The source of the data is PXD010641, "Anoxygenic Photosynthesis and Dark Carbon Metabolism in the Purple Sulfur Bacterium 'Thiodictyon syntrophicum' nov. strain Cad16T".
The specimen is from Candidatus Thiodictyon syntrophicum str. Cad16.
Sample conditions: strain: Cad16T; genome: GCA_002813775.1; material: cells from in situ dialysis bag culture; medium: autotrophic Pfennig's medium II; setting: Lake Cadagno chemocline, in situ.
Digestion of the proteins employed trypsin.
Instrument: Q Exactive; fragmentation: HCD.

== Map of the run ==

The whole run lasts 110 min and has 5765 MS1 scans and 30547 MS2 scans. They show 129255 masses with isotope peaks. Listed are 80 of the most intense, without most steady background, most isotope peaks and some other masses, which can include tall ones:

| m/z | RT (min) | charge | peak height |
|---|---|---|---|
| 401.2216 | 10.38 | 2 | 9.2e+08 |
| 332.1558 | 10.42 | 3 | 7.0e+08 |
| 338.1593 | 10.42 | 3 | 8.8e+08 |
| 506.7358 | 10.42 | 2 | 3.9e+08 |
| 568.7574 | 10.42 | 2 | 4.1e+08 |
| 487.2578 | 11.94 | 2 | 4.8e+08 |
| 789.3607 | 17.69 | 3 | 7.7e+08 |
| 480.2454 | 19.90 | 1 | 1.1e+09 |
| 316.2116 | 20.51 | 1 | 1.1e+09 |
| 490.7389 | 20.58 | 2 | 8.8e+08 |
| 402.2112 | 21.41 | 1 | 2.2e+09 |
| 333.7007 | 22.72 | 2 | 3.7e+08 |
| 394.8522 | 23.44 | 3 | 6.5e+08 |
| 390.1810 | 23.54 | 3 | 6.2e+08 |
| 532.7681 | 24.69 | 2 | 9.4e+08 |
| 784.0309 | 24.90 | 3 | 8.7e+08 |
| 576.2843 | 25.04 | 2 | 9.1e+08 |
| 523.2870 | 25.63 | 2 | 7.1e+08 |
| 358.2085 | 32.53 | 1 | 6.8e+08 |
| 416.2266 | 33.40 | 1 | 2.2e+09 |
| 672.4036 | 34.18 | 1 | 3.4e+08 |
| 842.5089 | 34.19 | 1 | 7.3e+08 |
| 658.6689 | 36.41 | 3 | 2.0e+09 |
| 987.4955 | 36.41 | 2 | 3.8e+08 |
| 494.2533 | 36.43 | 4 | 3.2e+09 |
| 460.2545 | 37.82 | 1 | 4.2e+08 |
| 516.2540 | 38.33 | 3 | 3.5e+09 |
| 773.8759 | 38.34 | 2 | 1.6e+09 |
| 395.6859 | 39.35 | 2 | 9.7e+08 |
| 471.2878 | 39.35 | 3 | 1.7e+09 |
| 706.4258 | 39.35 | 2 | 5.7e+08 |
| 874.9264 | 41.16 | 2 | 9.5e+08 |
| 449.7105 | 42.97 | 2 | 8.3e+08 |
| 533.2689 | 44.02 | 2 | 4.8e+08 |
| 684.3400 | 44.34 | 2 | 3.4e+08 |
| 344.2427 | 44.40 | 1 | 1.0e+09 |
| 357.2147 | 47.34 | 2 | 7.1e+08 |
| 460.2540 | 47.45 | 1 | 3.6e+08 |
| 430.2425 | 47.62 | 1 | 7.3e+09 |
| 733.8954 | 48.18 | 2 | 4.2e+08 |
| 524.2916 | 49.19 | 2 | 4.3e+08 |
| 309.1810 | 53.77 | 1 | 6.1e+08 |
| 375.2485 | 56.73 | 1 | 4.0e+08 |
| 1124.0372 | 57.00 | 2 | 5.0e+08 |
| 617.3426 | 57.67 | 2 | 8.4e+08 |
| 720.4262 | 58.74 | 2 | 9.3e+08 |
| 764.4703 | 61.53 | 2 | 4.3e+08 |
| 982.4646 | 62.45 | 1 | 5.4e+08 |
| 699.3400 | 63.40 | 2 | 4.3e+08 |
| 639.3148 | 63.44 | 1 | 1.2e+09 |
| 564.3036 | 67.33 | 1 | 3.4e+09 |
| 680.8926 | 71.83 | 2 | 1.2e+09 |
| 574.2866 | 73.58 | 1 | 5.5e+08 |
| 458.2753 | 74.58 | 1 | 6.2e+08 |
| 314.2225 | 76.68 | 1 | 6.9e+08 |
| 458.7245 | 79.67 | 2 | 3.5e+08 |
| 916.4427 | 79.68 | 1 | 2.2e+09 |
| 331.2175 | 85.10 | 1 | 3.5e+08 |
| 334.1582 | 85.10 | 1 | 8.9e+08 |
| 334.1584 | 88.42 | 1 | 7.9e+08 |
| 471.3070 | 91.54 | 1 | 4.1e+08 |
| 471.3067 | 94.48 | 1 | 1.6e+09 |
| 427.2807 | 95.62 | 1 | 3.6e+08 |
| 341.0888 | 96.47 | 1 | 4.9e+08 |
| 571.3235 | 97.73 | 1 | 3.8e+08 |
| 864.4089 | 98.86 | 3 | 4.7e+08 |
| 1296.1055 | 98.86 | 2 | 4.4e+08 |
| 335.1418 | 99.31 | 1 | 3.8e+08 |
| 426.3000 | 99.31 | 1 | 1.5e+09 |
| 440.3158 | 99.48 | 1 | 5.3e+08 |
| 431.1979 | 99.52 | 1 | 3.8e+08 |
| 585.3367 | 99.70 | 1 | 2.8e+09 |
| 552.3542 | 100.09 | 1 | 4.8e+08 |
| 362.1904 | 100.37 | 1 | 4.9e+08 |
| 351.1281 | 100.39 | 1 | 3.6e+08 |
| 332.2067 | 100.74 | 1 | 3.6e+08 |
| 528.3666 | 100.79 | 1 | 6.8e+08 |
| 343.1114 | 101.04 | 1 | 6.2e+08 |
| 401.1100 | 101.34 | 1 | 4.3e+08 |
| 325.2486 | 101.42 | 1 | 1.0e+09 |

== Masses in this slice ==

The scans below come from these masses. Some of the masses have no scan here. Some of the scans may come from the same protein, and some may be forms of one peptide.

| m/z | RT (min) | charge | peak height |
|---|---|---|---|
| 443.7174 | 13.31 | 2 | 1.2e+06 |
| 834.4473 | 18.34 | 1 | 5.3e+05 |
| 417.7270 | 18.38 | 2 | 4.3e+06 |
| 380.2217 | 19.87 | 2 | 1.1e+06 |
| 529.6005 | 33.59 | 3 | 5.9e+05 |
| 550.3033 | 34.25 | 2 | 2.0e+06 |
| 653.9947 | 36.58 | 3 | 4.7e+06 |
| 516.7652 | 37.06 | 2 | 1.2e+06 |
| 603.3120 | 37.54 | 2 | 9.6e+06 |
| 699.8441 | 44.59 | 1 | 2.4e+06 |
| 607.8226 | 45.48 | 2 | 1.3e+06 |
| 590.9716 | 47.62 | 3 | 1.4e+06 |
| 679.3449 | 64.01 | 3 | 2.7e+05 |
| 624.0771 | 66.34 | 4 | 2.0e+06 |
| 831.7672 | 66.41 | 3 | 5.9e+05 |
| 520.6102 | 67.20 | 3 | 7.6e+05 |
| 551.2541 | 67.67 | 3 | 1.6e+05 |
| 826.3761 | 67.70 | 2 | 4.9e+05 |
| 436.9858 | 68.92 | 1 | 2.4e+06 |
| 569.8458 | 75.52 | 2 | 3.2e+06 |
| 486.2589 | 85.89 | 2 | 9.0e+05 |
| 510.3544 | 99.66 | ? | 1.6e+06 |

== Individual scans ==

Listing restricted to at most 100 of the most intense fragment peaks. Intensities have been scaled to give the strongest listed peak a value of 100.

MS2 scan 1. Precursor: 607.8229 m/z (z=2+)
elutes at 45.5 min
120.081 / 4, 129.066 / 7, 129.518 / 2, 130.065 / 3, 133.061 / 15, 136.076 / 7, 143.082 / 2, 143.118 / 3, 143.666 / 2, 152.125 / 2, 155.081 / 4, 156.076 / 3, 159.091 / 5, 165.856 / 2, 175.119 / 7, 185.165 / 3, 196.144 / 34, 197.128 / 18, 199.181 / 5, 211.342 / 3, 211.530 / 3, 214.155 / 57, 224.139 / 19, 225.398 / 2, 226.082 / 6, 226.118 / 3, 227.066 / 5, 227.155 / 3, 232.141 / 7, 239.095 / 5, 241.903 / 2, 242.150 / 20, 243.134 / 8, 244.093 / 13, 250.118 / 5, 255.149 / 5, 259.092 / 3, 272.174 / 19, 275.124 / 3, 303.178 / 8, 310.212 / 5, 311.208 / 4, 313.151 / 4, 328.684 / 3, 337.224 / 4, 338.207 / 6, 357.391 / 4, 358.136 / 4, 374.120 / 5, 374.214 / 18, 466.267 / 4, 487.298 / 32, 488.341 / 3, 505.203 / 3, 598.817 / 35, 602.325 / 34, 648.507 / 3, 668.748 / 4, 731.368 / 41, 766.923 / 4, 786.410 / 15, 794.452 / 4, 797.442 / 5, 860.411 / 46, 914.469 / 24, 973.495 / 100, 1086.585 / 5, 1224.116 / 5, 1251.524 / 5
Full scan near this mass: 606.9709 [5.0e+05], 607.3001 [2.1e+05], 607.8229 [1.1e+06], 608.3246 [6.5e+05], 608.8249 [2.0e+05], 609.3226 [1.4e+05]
Assignments: 175.119 = y1 +R, 232.141 = y2 +G, 303.178 = y3 +A, 374.214 = y4 +A, 487.298 = y5 +L, 602.325 = y6 +D, 731.368 = y7 +E, 860.411 = y8 +E, 973.495 = y9 +I, 1086.585 = y10 +I, 242.150 = b2 +QI, 224.139 = b2-18, 337.224 = b3-18, 338.207 = b3-17, 466.267 = b4-18, 214.155 = a2, 598.817 = precursor-18^2, 129.066 = int(AG), 143.082 = int(AA), 243.134 = int(IE), 259.092 = int(EE), 374.120 = int(EED)
Matches:
  QIIEEDLAAGR | very strong

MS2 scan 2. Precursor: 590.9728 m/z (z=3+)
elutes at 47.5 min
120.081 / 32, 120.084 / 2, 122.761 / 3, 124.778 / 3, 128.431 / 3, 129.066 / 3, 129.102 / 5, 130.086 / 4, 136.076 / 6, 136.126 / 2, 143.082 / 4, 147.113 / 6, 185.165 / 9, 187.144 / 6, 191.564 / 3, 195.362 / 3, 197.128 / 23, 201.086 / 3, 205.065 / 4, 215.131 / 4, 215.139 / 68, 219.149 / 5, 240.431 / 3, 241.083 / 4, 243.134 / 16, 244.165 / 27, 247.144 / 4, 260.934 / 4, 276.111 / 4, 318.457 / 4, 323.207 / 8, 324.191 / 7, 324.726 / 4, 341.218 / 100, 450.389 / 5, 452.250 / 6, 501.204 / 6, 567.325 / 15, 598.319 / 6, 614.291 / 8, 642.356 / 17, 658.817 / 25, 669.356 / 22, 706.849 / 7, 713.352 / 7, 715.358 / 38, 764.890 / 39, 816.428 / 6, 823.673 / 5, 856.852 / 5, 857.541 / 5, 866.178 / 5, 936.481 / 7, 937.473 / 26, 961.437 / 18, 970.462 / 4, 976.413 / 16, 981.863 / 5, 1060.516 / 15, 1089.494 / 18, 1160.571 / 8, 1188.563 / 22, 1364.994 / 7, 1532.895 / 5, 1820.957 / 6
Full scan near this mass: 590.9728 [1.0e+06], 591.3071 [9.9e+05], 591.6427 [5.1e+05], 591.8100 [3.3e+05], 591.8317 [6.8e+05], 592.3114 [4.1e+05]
Assignments: 147.113 = y1 +K, 244.165 = y2 +P, 341.218 = y3 +P, 598.319 = y5 +EQ, 669.356 = y6 +A, 816.428 = y7 +F, 658.817 = y11^2, 715.358 = y12^2 +I, 764.890 = y13^2 +V, 243.134 = b2 +EI, 129.102 = y1-18, 130.086 = y1-17, 323.207 = y3-18, 452.250 = y4-17, 324.191 = b3-18, 937.473 = b8-18, 706.849 = b12-18^2, 215.139 = a2, 201.086 = int(AE), 501.204 = int(DRND), 120.081 = immonium F
Matches:
  EIVIDRNDFAEQPPK | very strong

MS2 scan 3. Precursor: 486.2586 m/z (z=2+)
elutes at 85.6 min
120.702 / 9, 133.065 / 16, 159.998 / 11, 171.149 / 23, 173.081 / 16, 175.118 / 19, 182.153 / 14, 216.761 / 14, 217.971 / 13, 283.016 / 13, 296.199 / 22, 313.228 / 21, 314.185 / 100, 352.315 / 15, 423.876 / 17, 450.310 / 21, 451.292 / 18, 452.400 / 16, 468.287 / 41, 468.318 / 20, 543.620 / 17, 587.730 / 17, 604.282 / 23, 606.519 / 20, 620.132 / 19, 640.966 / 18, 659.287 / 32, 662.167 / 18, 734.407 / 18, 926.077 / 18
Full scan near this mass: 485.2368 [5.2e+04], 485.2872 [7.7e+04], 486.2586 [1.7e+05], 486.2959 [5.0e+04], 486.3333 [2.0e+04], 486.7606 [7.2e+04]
Assignments: nothing assigned
Matches: unknown

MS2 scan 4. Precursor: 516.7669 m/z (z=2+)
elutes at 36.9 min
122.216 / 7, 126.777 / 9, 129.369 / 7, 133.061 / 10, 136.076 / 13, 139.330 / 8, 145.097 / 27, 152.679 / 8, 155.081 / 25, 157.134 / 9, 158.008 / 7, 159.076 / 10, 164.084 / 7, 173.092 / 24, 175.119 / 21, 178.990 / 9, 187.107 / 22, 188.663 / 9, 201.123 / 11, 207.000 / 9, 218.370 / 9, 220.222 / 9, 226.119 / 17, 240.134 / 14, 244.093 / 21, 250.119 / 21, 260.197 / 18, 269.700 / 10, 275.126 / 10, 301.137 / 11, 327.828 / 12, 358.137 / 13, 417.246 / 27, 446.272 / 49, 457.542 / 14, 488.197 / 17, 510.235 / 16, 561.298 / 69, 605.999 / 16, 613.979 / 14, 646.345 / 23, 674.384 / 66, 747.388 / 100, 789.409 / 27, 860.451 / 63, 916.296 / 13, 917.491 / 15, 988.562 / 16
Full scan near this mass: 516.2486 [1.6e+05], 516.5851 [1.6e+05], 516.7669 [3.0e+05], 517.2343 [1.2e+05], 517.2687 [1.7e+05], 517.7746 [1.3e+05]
Assignments: 175.119 = y1 +R, 446.272 = y4 +TLG, 561.298 = y5 +D, 674.384 = y6 +L, 789.409 = y7 +D, 860.451 = y8 +A, 173.092 = b2 +AT, 155.081 = b2-18, 226.119 = b3-18, 145.097 = a2
Matches:
  ATADLDTLGR | strong

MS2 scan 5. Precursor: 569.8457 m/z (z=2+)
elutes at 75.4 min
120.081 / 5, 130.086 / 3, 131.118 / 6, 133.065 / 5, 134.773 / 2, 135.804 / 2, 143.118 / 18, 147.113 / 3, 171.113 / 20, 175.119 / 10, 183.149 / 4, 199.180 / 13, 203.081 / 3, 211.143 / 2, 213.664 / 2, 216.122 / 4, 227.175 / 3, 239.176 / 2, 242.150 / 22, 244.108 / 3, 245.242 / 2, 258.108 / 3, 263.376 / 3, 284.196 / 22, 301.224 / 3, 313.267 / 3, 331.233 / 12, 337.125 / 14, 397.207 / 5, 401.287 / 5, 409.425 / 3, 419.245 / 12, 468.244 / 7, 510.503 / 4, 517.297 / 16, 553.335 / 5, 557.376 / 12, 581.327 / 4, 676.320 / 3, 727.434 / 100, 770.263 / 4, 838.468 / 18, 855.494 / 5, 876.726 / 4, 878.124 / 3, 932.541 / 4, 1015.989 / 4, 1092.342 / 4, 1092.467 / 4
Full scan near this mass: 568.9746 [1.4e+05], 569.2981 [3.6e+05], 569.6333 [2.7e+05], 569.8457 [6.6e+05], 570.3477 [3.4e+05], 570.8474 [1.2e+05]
Assignments: 147.113 = y1 +K, 331.233 = y3 +AL, 517.297 = y5 +AD, 727.434 = y7 +PI, 855.494 = y8 +Q, 171.113 = b2 +GL, 284.196 = b3 +L, 130.086 = y1-17, 838.468 = y8-17, 419.245 = y8-18^2, 143.118 = a2, 183.149 = int(PI-28), 199.180 = int(LL-28), 211.143 = int(PI), 227.175 = int(LL), 242.150 = int(LQ), 258.108 = int(ADA), 397.207 = int(PIAD), 468.244 = int(PIADA), 581.327 = int(PIADAL)
Matches:
  GLLQPIADALK | very strong

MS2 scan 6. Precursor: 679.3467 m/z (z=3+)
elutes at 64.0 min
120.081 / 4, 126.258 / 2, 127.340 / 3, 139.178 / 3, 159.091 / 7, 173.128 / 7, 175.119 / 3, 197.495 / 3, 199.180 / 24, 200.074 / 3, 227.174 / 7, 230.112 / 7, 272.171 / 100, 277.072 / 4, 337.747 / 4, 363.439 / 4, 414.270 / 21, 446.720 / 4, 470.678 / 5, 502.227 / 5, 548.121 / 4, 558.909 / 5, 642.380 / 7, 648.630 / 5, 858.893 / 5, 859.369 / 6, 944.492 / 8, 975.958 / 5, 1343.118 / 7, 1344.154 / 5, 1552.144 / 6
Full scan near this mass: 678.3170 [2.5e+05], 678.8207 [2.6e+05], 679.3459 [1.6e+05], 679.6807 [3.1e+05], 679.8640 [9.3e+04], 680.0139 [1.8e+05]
Assignments: 175.119 = y1 +R, 272.171 = y2 +P, 502.227 = y4 +DD, 859.369 = y7 +NGW, 227.174 = b2 +LL, 199.180 = a2, 230.112 = int(TQ), 159.091 = immonium W
Matches:
  LLTQLVSEGHVNGWDDPR | strong

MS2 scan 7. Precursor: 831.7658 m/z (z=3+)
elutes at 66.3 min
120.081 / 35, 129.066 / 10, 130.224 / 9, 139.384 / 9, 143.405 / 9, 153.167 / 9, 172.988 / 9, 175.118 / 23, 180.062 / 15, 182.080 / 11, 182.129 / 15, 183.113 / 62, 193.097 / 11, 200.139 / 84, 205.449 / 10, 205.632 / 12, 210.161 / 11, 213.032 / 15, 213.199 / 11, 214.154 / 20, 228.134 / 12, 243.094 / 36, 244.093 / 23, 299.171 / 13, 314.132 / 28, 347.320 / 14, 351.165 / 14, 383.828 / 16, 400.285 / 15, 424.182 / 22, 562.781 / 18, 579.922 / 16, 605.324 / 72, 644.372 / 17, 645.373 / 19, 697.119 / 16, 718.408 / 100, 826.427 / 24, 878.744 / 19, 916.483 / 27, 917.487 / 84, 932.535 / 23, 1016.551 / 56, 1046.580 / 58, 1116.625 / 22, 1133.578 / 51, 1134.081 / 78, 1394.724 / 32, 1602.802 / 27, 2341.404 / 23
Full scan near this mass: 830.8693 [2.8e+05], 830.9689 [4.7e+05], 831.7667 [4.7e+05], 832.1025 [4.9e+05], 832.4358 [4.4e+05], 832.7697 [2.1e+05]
Assignments: 175.118 = y1 +R, 605.324 = y5, 718.408 = y6 +I, 932.535 = y8 +TI, 1046.580 = y9 +N, 1394.724 = y12 +SFN, 1133.578 = y21^2, 228.134 = b2 +QV, 299.171 = b3 +A, 200.139 = a2, 244.093 = int(ADG), 120.081 = immonium F, 1134.081 = y21^2 M+1
Matches:
  QVADGIAHVHASFNNTIITITDR | strong

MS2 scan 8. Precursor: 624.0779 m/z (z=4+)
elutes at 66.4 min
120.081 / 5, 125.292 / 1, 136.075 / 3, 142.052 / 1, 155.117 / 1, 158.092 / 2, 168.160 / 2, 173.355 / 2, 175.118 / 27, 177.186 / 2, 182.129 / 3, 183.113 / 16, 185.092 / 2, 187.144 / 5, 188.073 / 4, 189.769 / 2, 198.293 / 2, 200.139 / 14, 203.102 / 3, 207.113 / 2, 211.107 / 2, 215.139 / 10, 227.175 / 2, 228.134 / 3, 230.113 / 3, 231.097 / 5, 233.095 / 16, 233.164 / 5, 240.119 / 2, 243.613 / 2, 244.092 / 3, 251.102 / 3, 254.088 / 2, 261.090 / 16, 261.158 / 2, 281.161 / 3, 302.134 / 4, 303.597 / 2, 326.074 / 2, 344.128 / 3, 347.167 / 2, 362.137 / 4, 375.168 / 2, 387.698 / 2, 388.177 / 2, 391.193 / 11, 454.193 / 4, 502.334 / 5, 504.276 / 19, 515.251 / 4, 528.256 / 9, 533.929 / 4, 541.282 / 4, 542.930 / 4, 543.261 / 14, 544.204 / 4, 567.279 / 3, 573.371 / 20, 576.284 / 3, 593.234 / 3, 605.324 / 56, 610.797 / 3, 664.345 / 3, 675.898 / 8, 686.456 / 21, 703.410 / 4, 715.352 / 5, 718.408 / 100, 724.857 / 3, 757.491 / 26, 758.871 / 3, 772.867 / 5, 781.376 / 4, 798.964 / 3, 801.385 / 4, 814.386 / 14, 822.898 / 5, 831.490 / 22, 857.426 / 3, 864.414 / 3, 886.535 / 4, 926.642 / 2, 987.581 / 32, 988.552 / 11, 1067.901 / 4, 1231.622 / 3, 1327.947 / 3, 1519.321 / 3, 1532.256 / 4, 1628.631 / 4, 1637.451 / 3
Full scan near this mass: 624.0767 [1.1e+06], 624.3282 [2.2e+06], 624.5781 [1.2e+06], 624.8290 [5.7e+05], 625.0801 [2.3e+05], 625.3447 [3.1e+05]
The same neutral mass as scan 7, at another charge and at about the same time. Recurring here: that scan's b2, y1, y5 and y6.
Assignments: 175.118 = y1 +R, 391.193 = y3 +TD, 504.276 = y4 +I, 605.324 = y5 +T, 718.408 = y6 +I, 831.490 = y7 +I, 228.134 = b2 +QV, 781.376 = b15^2, 158.092 = y1-17, 211.107 = b2-17, 281.161 = b3-18, 454.193 = b5-17, 567.279 = b6-17, 387.698 = b8-18^2, 541.282 = b11-18^2, 715.352 = b14-18^2, 772.867 = b15-17^2, 822.898 = b16-18^2, 200.139 = a2, 187.144 = int(TI-28), 215.139 = int(TI), 227.175 = int(II), 244.092 = int(ADG), 120.081 = immonium F
Matches:
  QVADGIAHVHASFNNTIITITDR | strong

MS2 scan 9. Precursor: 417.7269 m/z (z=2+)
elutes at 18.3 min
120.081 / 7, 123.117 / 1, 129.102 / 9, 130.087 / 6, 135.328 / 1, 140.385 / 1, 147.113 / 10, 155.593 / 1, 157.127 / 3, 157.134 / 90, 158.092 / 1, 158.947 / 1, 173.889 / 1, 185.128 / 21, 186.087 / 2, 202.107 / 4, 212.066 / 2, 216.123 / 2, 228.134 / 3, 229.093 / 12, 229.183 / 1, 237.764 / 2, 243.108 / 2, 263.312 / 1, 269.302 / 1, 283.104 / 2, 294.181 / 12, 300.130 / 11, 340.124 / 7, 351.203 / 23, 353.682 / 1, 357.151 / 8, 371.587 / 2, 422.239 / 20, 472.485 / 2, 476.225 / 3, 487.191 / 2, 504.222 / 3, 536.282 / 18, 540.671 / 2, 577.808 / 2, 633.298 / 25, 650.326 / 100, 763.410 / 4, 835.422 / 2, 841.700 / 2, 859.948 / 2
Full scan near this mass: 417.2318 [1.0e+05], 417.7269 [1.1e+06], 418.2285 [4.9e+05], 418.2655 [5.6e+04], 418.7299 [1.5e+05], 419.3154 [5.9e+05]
Assignments: 147.113 = y1 +K, 294.181 = y2 +F, 351.203 = y3 +G, 422.239 = y4 +A, 536.282 = y5 +N, 650.326 = y6 +N, 763.410 = y7 +L, 185.128 = b2 +AL, 129.102 = y1-18, 130.087 = y1-17, 633.298 = y6-17, 157.134 = a2, 158.092 = int(NA-28), 186.087 = int(NA), 228.134 = int(LN), 229.093 = int(NN), 243.108 = int(NAG), 300.130 = int(NNA), 357.151 = int(NNAG), 120.081 = immonium F
Matches:
  ALNNAGFK | very strong

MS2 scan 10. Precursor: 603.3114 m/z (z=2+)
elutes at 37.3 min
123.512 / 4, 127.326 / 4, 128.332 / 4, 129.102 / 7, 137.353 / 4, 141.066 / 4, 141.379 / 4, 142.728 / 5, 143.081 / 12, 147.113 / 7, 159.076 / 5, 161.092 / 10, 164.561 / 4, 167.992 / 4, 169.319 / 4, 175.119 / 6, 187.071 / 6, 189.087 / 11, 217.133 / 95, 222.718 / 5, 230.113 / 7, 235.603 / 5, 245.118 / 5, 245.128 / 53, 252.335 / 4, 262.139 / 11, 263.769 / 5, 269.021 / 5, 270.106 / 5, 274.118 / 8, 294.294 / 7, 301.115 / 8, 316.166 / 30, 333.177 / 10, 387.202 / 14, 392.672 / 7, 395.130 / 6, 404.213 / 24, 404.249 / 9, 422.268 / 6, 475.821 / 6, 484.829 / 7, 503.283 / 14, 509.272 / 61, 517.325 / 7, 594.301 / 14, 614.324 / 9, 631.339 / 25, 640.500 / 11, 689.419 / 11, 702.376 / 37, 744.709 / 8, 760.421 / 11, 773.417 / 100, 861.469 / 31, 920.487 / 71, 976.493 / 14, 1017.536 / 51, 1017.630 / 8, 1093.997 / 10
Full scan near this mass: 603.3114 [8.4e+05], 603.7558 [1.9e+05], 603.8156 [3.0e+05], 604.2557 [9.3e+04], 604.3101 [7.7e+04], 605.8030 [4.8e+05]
Assignments: 147.113 = y1 +K, 262.139 = y2 +D, 333.177 = y3 +A, 404.213 = y4 +A, 503.283 = y5 +V, 631.339 = y6 +Q, 702.376 = y7 +A, 773.417 = y8 +A, 920.487 = y9 +F, 1017.536 = y10 +P, 509.272 = y10^2, 189.087 = b2 +ST, 129.102 = y1-18, 161.092 = a2, 594.301 = precursor-18^2, 143.081 = int(AA), 159.076 = int(AD-28), 187.071 = int(AD), 217.133 = int(PF-28), 245.128 = int(PF), 316.166 = int(PFA), 387.202 = int(PFAA)
Matches:
  STPFAAQVAADK | very strong

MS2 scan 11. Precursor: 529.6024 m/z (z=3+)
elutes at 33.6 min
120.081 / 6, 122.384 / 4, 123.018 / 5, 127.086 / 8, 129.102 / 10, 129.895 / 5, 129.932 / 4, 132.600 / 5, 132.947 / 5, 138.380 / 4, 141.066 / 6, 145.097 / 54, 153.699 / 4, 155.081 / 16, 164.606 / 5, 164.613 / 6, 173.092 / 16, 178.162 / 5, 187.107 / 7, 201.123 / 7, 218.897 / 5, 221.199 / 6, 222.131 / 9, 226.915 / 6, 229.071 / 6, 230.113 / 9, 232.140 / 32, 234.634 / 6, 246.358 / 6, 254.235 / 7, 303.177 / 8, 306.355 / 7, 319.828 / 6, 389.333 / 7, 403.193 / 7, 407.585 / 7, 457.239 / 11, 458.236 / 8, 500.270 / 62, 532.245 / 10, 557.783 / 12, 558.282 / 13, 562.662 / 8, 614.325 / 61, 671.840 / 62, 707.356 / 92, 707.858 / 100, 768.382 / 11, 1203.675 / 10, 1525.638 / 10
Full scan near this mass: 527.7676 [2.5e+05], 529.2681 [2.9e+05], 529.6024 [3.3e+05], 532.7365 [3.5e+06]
Assignments: 232.140 = y2 +GR, 458.236 = y4 +PE, 500.270 = y9^2, 557.783 = y10^2 +D, 614.325 = y11^2 +L, 671.840 = y12^2 +D, 707.356 = y13^2 +A, 173.092 = b2 +AT, 155.081 = b2-18, 145.097 = a2, 558.282 = y10^2 M+1, 707.858 = y13^2 M+1
Matches:
  ATADLDTLGRNPEGR via the M+1 peak | very strong

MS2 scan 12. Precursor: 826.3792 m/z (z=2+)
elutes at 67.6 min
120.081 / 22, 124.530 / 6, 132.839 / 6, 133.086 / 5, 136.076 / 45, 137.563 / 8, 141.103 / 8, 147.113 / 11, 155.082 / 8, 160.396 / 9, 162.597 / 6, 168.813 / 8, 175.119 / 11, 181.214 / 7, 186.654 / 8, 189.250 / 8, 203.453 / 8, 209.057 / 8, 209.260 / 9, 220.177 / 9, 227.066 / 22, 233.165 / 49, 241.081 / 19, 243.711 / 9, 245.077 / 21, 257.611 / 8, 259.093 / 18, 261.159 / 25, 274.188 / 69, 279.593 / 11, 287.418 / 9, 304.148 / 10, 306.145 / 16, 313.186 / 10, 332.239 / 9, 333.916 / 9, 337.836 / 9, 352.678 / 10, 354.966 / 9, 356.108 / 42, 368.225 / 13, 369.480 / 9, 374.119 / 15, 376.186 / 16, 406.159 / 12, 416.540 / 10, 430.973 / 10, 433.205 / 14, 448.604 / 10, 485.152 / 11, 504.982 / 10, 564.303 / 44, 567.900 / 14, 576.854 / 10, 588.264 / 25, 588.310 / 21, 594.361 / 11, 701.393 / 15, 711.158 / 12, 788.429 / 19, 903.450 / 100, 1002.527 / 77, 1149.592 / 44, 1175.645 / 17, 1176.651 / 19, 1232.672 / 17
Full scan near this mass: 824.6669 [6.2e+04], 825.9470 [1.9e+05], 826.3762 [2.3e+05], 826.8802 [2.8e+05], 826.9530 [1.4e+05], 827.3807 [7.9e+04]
Assignments: 175.119 = y1 +R, 274.188 = y2 +V, 588.310 = y5 +QAD, 701.393 = y6 +I, 788.429 = y7 +S, 903.450 = y8 +D, 1002.527 = y9 +V, 1149.592 = y10 +F, 245.077 = b2 +ED, 374.119 = b3 +E, 227.066 = b2-18, 356.108 = b3-18, 485.152 = b4-18, 241.081 = int(EE-18), 259.093 = int(EE), 313.186 = int(IQA), 376.186 = int(EFV), 406.159 = int(EEF), 120.081 = immonium F
Matches:
  EDEEFVDSIQADVR | very strong

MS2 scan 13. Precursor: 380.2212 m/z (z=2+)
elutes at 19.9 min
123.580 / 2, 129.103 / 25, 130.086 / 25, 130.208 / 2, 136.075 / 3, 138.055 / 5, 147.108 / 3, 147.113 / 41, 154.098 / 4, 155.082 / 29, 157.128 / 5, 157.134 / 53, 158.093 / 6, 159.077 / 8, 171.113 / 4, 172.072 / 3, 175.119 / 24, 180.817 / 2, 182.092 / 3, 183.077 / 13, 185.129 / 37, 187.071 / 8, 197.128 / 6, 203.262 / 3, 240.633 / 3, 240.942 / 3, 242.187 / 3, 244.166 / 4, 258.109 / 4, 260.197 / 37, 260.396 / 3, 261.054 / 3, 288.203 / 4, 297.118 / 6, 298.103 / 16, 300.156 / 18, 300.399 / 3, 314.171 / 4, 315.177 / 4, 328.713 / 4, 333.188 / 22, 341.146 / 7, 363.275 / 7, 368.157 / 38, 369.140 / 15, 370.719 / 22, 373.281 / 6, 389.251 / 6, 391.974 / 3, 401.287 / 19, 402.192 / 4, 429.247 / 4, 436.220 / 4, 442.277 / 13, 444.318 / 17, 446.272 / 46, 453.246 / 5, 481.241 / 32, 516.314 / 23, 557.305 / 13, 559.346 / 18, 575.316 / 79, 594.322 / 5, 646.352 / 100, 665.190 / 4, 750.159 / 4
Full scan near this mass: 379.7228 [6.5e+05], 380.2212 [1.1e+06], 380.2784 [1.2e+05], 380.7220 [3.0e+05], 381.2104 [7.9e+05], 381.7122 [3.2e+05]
Assignments: 175.119 = y1 +R, 288.203 = y2 +L, 389.251 = y3 +T, 446.272 = y4 +G, 575.316 = y5 +E, 646.352 = y6 +A, 185.129 = b2 +IA, 314.171 = b3 +E, 158.093 = y1-17, 429.247 = y4-17, 557.305 = y5-18, 157.134 = a2, 258.109 = int(AEG)
Matches:
  IAEGTLR | weak
  IAELGTR | weak

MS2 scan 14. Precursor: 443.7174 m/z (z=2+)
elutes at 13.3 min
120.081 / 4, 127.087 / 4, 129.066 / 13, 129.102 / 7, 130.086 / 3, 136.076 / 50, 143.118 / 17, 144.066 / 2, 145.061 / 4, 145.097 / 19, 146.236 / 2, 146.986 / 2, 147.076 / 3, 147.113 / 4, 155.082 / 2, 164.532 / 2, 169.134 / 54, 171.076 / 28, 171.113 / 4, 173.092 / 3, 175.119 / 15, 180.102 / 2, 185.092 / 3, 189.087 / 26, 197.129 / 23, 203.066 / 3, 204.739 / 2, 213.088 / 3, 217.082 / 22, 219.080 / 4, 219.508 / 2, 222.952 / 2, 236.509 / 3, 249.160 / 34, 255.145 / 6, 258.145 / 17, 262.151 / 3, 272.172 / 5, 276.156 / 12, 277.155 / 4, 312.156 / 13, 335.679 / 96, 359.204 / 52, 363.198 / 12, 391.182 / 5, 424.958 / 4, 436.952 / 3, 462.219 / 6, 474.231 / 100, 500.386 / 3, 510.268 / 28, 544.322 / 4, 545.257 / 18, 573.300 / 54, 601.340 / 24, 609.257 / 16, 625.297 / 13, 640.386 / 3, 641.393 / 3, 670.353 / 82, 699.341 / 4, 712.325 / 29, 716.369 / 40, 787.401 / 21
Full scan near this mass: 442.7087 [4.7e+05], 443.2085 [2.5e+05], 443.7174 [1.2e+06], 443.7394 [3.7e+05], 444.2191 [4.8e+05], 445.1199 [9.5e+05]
Assignments: 175.119 = y1 +R, 272.172 = y2 +P, 359.204 = y3 +S, 474.231 = y4 +D, 573.300 = y5 +V, 670.353 = y6 +P, 335.679 = y6^2, 217.082 = b2 +TD, 255.145 = y2-17, 189.087 = a2, 169.134 = int(PV-28), 185.092 = int(SP), 197.129 = int(PV), 203.066 = int(DS), 213.088 = int(DP), 312.156 = int(DPV)
Matches:
  TDPVDSPR | very strong

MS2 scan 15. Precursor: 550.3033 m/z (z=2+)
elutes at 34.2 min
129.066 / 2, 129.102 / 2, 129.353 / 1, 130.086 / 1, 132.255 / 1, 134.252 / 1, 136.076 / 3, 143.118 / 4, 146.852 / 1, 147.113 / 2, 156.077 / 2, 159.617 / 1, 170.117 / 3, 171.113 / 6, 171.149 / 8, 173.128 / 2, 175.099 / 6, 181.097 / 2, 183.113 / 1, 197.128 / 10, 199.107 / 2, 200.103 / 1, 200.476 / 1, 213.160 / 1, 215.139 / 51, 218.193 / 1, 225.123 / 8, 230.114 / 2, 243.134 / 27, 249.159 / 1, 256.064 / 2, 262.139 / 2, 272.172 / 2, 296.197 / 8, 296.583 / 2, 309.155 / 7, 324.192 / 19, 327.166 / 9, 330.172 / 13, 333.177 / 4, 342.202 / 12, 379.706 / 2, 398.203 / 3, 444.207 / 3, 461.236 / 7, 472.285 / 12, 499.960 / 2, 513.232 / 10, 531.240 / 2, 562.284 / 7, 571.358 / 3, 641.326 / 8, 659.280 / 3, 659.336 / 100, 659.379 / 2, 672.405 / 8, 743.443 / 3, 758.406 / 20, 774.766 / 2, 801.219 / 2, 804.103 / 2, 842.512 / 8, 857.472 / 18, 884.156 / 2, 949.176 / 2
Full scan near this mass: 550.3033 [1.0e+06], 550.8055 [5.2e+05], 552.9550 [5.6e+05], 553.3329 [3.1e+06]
Assignments: 147.113 = y1 +K, 262.139 = y2 +D, 333.177 = y3 +A, 461.236 = y4 +Q, 562.284 = y5 +T, 659.336 = y6 +P, 330.172 = y6^2, 758.406 = y7 +V, 379.706 = y7^2, 857.472 = y8 +V, 243.134 = b2 +EI, 342.202 = b3 +V, 129.102 = y1-18, 130.086 = y1-17, 444.207 = y4-17, 641.326 = y6-18, 225.123 = b2-18, 324.192 = b3-18, 215.139 = a2, 171.113 = int(PT-28), 181.097 = int(PT-18), 197.128 = int(VP), 199.107 = int(PT), 200.103 = int(QA), 213.160 = int(IV), 230.114 = int(TQ), 296.197 = int(VVP), 309.155 = int(PTQ-18), 327.166 = int(PTQ), 398.203 = int(PTQA), 513.232 = int(PTQAD)
Matches:
  EIVVPTQADK | very strong

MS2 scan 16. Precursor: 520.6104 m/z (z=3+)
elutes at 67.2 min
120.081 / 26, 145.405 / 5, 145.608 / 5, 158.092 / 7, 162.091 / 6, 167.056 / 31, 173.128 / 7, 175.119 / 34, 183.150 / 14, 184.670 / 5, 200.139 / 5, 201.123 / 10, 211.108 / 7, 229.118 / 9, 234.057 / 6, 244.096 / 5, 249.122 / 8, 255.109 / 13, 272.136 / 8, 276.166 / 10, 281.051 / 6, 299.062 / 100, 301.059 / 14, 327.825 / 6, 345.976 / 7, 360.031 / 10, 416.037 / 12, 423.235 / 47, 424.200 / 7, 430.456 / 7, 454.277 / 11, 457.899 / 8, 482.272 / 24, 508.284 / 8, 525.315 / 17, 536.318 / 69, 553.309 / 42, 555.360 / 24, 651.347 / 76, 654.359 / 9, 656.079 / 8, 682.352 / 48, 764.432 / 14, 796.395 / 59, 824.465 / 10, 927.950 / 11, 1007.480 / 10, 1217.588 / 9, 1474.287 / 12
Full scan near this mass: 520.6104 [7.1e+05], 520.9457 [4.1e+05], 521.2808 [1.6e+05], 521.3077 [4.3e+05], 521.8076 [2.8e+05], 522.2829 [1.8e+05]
Assignments: 175.119 = y1 +R, 276.166 = y2 +T, 423.235 = y3 +F, 536.318 = y4 +L, 651.347 = y5 +D, 764.432 = y6 +L, 272.136 = b2 +DR, 482.272 = b4 +PI, 553.309 = b5 +A, 682.352 = b6 +E, 796.395 = b7 +N, 158.092 = y1-17, 255.109 = b2-17, 1007.480 = b9-17, 454.277 = a4, 525.315 = a5, 654.359 = a6, 201.123 = int(LD-28), 229.118 = int(LD), 249.122 = int(FT), 120.081 = immonium F
Matches:
  DRPIAENLDLFTR | very strong

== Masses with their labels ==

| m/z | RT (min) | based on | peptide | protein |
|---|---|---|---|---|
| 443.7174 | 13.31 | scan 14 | TDPVDSPR | glnS |
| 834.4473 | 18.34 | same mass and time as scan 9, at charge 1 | ALNNAGFK | rpsK |
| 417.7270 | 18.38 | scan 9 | ALNNAGFK | rpsK |
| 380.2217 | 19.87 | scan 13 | IAEGTLR (only a guess) | - |
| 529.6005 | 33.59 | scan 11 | ATADLDTLGRNPEGR via the M+1 peak | glnS |
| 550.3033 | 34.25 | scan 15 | EIVVPTQADK | nuoH |
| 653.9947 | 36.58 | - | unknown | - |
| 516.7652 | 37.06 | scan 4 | ATADLDTLGR | glnS |
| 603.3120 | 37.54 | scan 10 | STPFAAQVAADK | rpsK |
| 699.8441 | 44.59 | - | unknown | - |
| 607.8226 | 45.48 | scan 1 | QIIEEDLAAGR | glnS |
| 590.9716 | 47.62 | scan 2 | EIVIDRNDFAEQPPK | glnS |
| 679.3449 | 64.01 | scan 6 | LLTQLVSEGHVNGWDDPR | glnS |
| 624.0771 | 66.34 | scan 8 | QVADGIAHVHASFNNTIITITDR | rpsK |
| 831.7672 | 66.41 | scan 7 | QVADGIAHVHASFNNTIITITDR | rpsK |
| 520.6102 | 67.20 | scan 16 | DRPIAENLDLFTR | glnS |
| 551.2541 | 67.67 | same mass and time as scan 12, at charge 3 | EDEEFVDSIQADVR | glnS |
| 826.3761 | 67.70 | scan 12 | EDEEFVDSIQADVR | glnS |
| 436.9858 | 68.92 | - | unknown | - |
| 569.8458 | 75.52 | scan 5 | GLLQPIADALK | nuoH |
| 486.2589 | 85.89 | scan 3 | unknown | - |
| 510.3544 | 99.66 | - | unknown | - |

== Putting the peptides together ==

- Scans 1, 2, 4, 6, 11, 12, 14 and 16: 8 peptides of Glutamine--tRNA ligase (glnS, A0A2K8U8L6, Candidatus Thiodictyon). These scans cover residues 2-9, 15-25, 75-88, 149-161, 275-292, 388-402 and 439-453 of its 557 residues.
- Scans 5 and 15: 2 peptides of NADH-quinone oxidoreductase subunit H (nuoH, A0A2K8UDZ8, Candidatus Thiodictyon). These scans cover residues 56-66 and 71-80 of its 344 residues.
- Scans 7, 8, 9 and 10: 3 peptides of Small ribosomal subunit protein uS11 (rpsK, A0A2K8UDH7, Candidatus Thiodictyon). These scans cover residues 15-37, 58-69 and 99-106 of its 129 residues.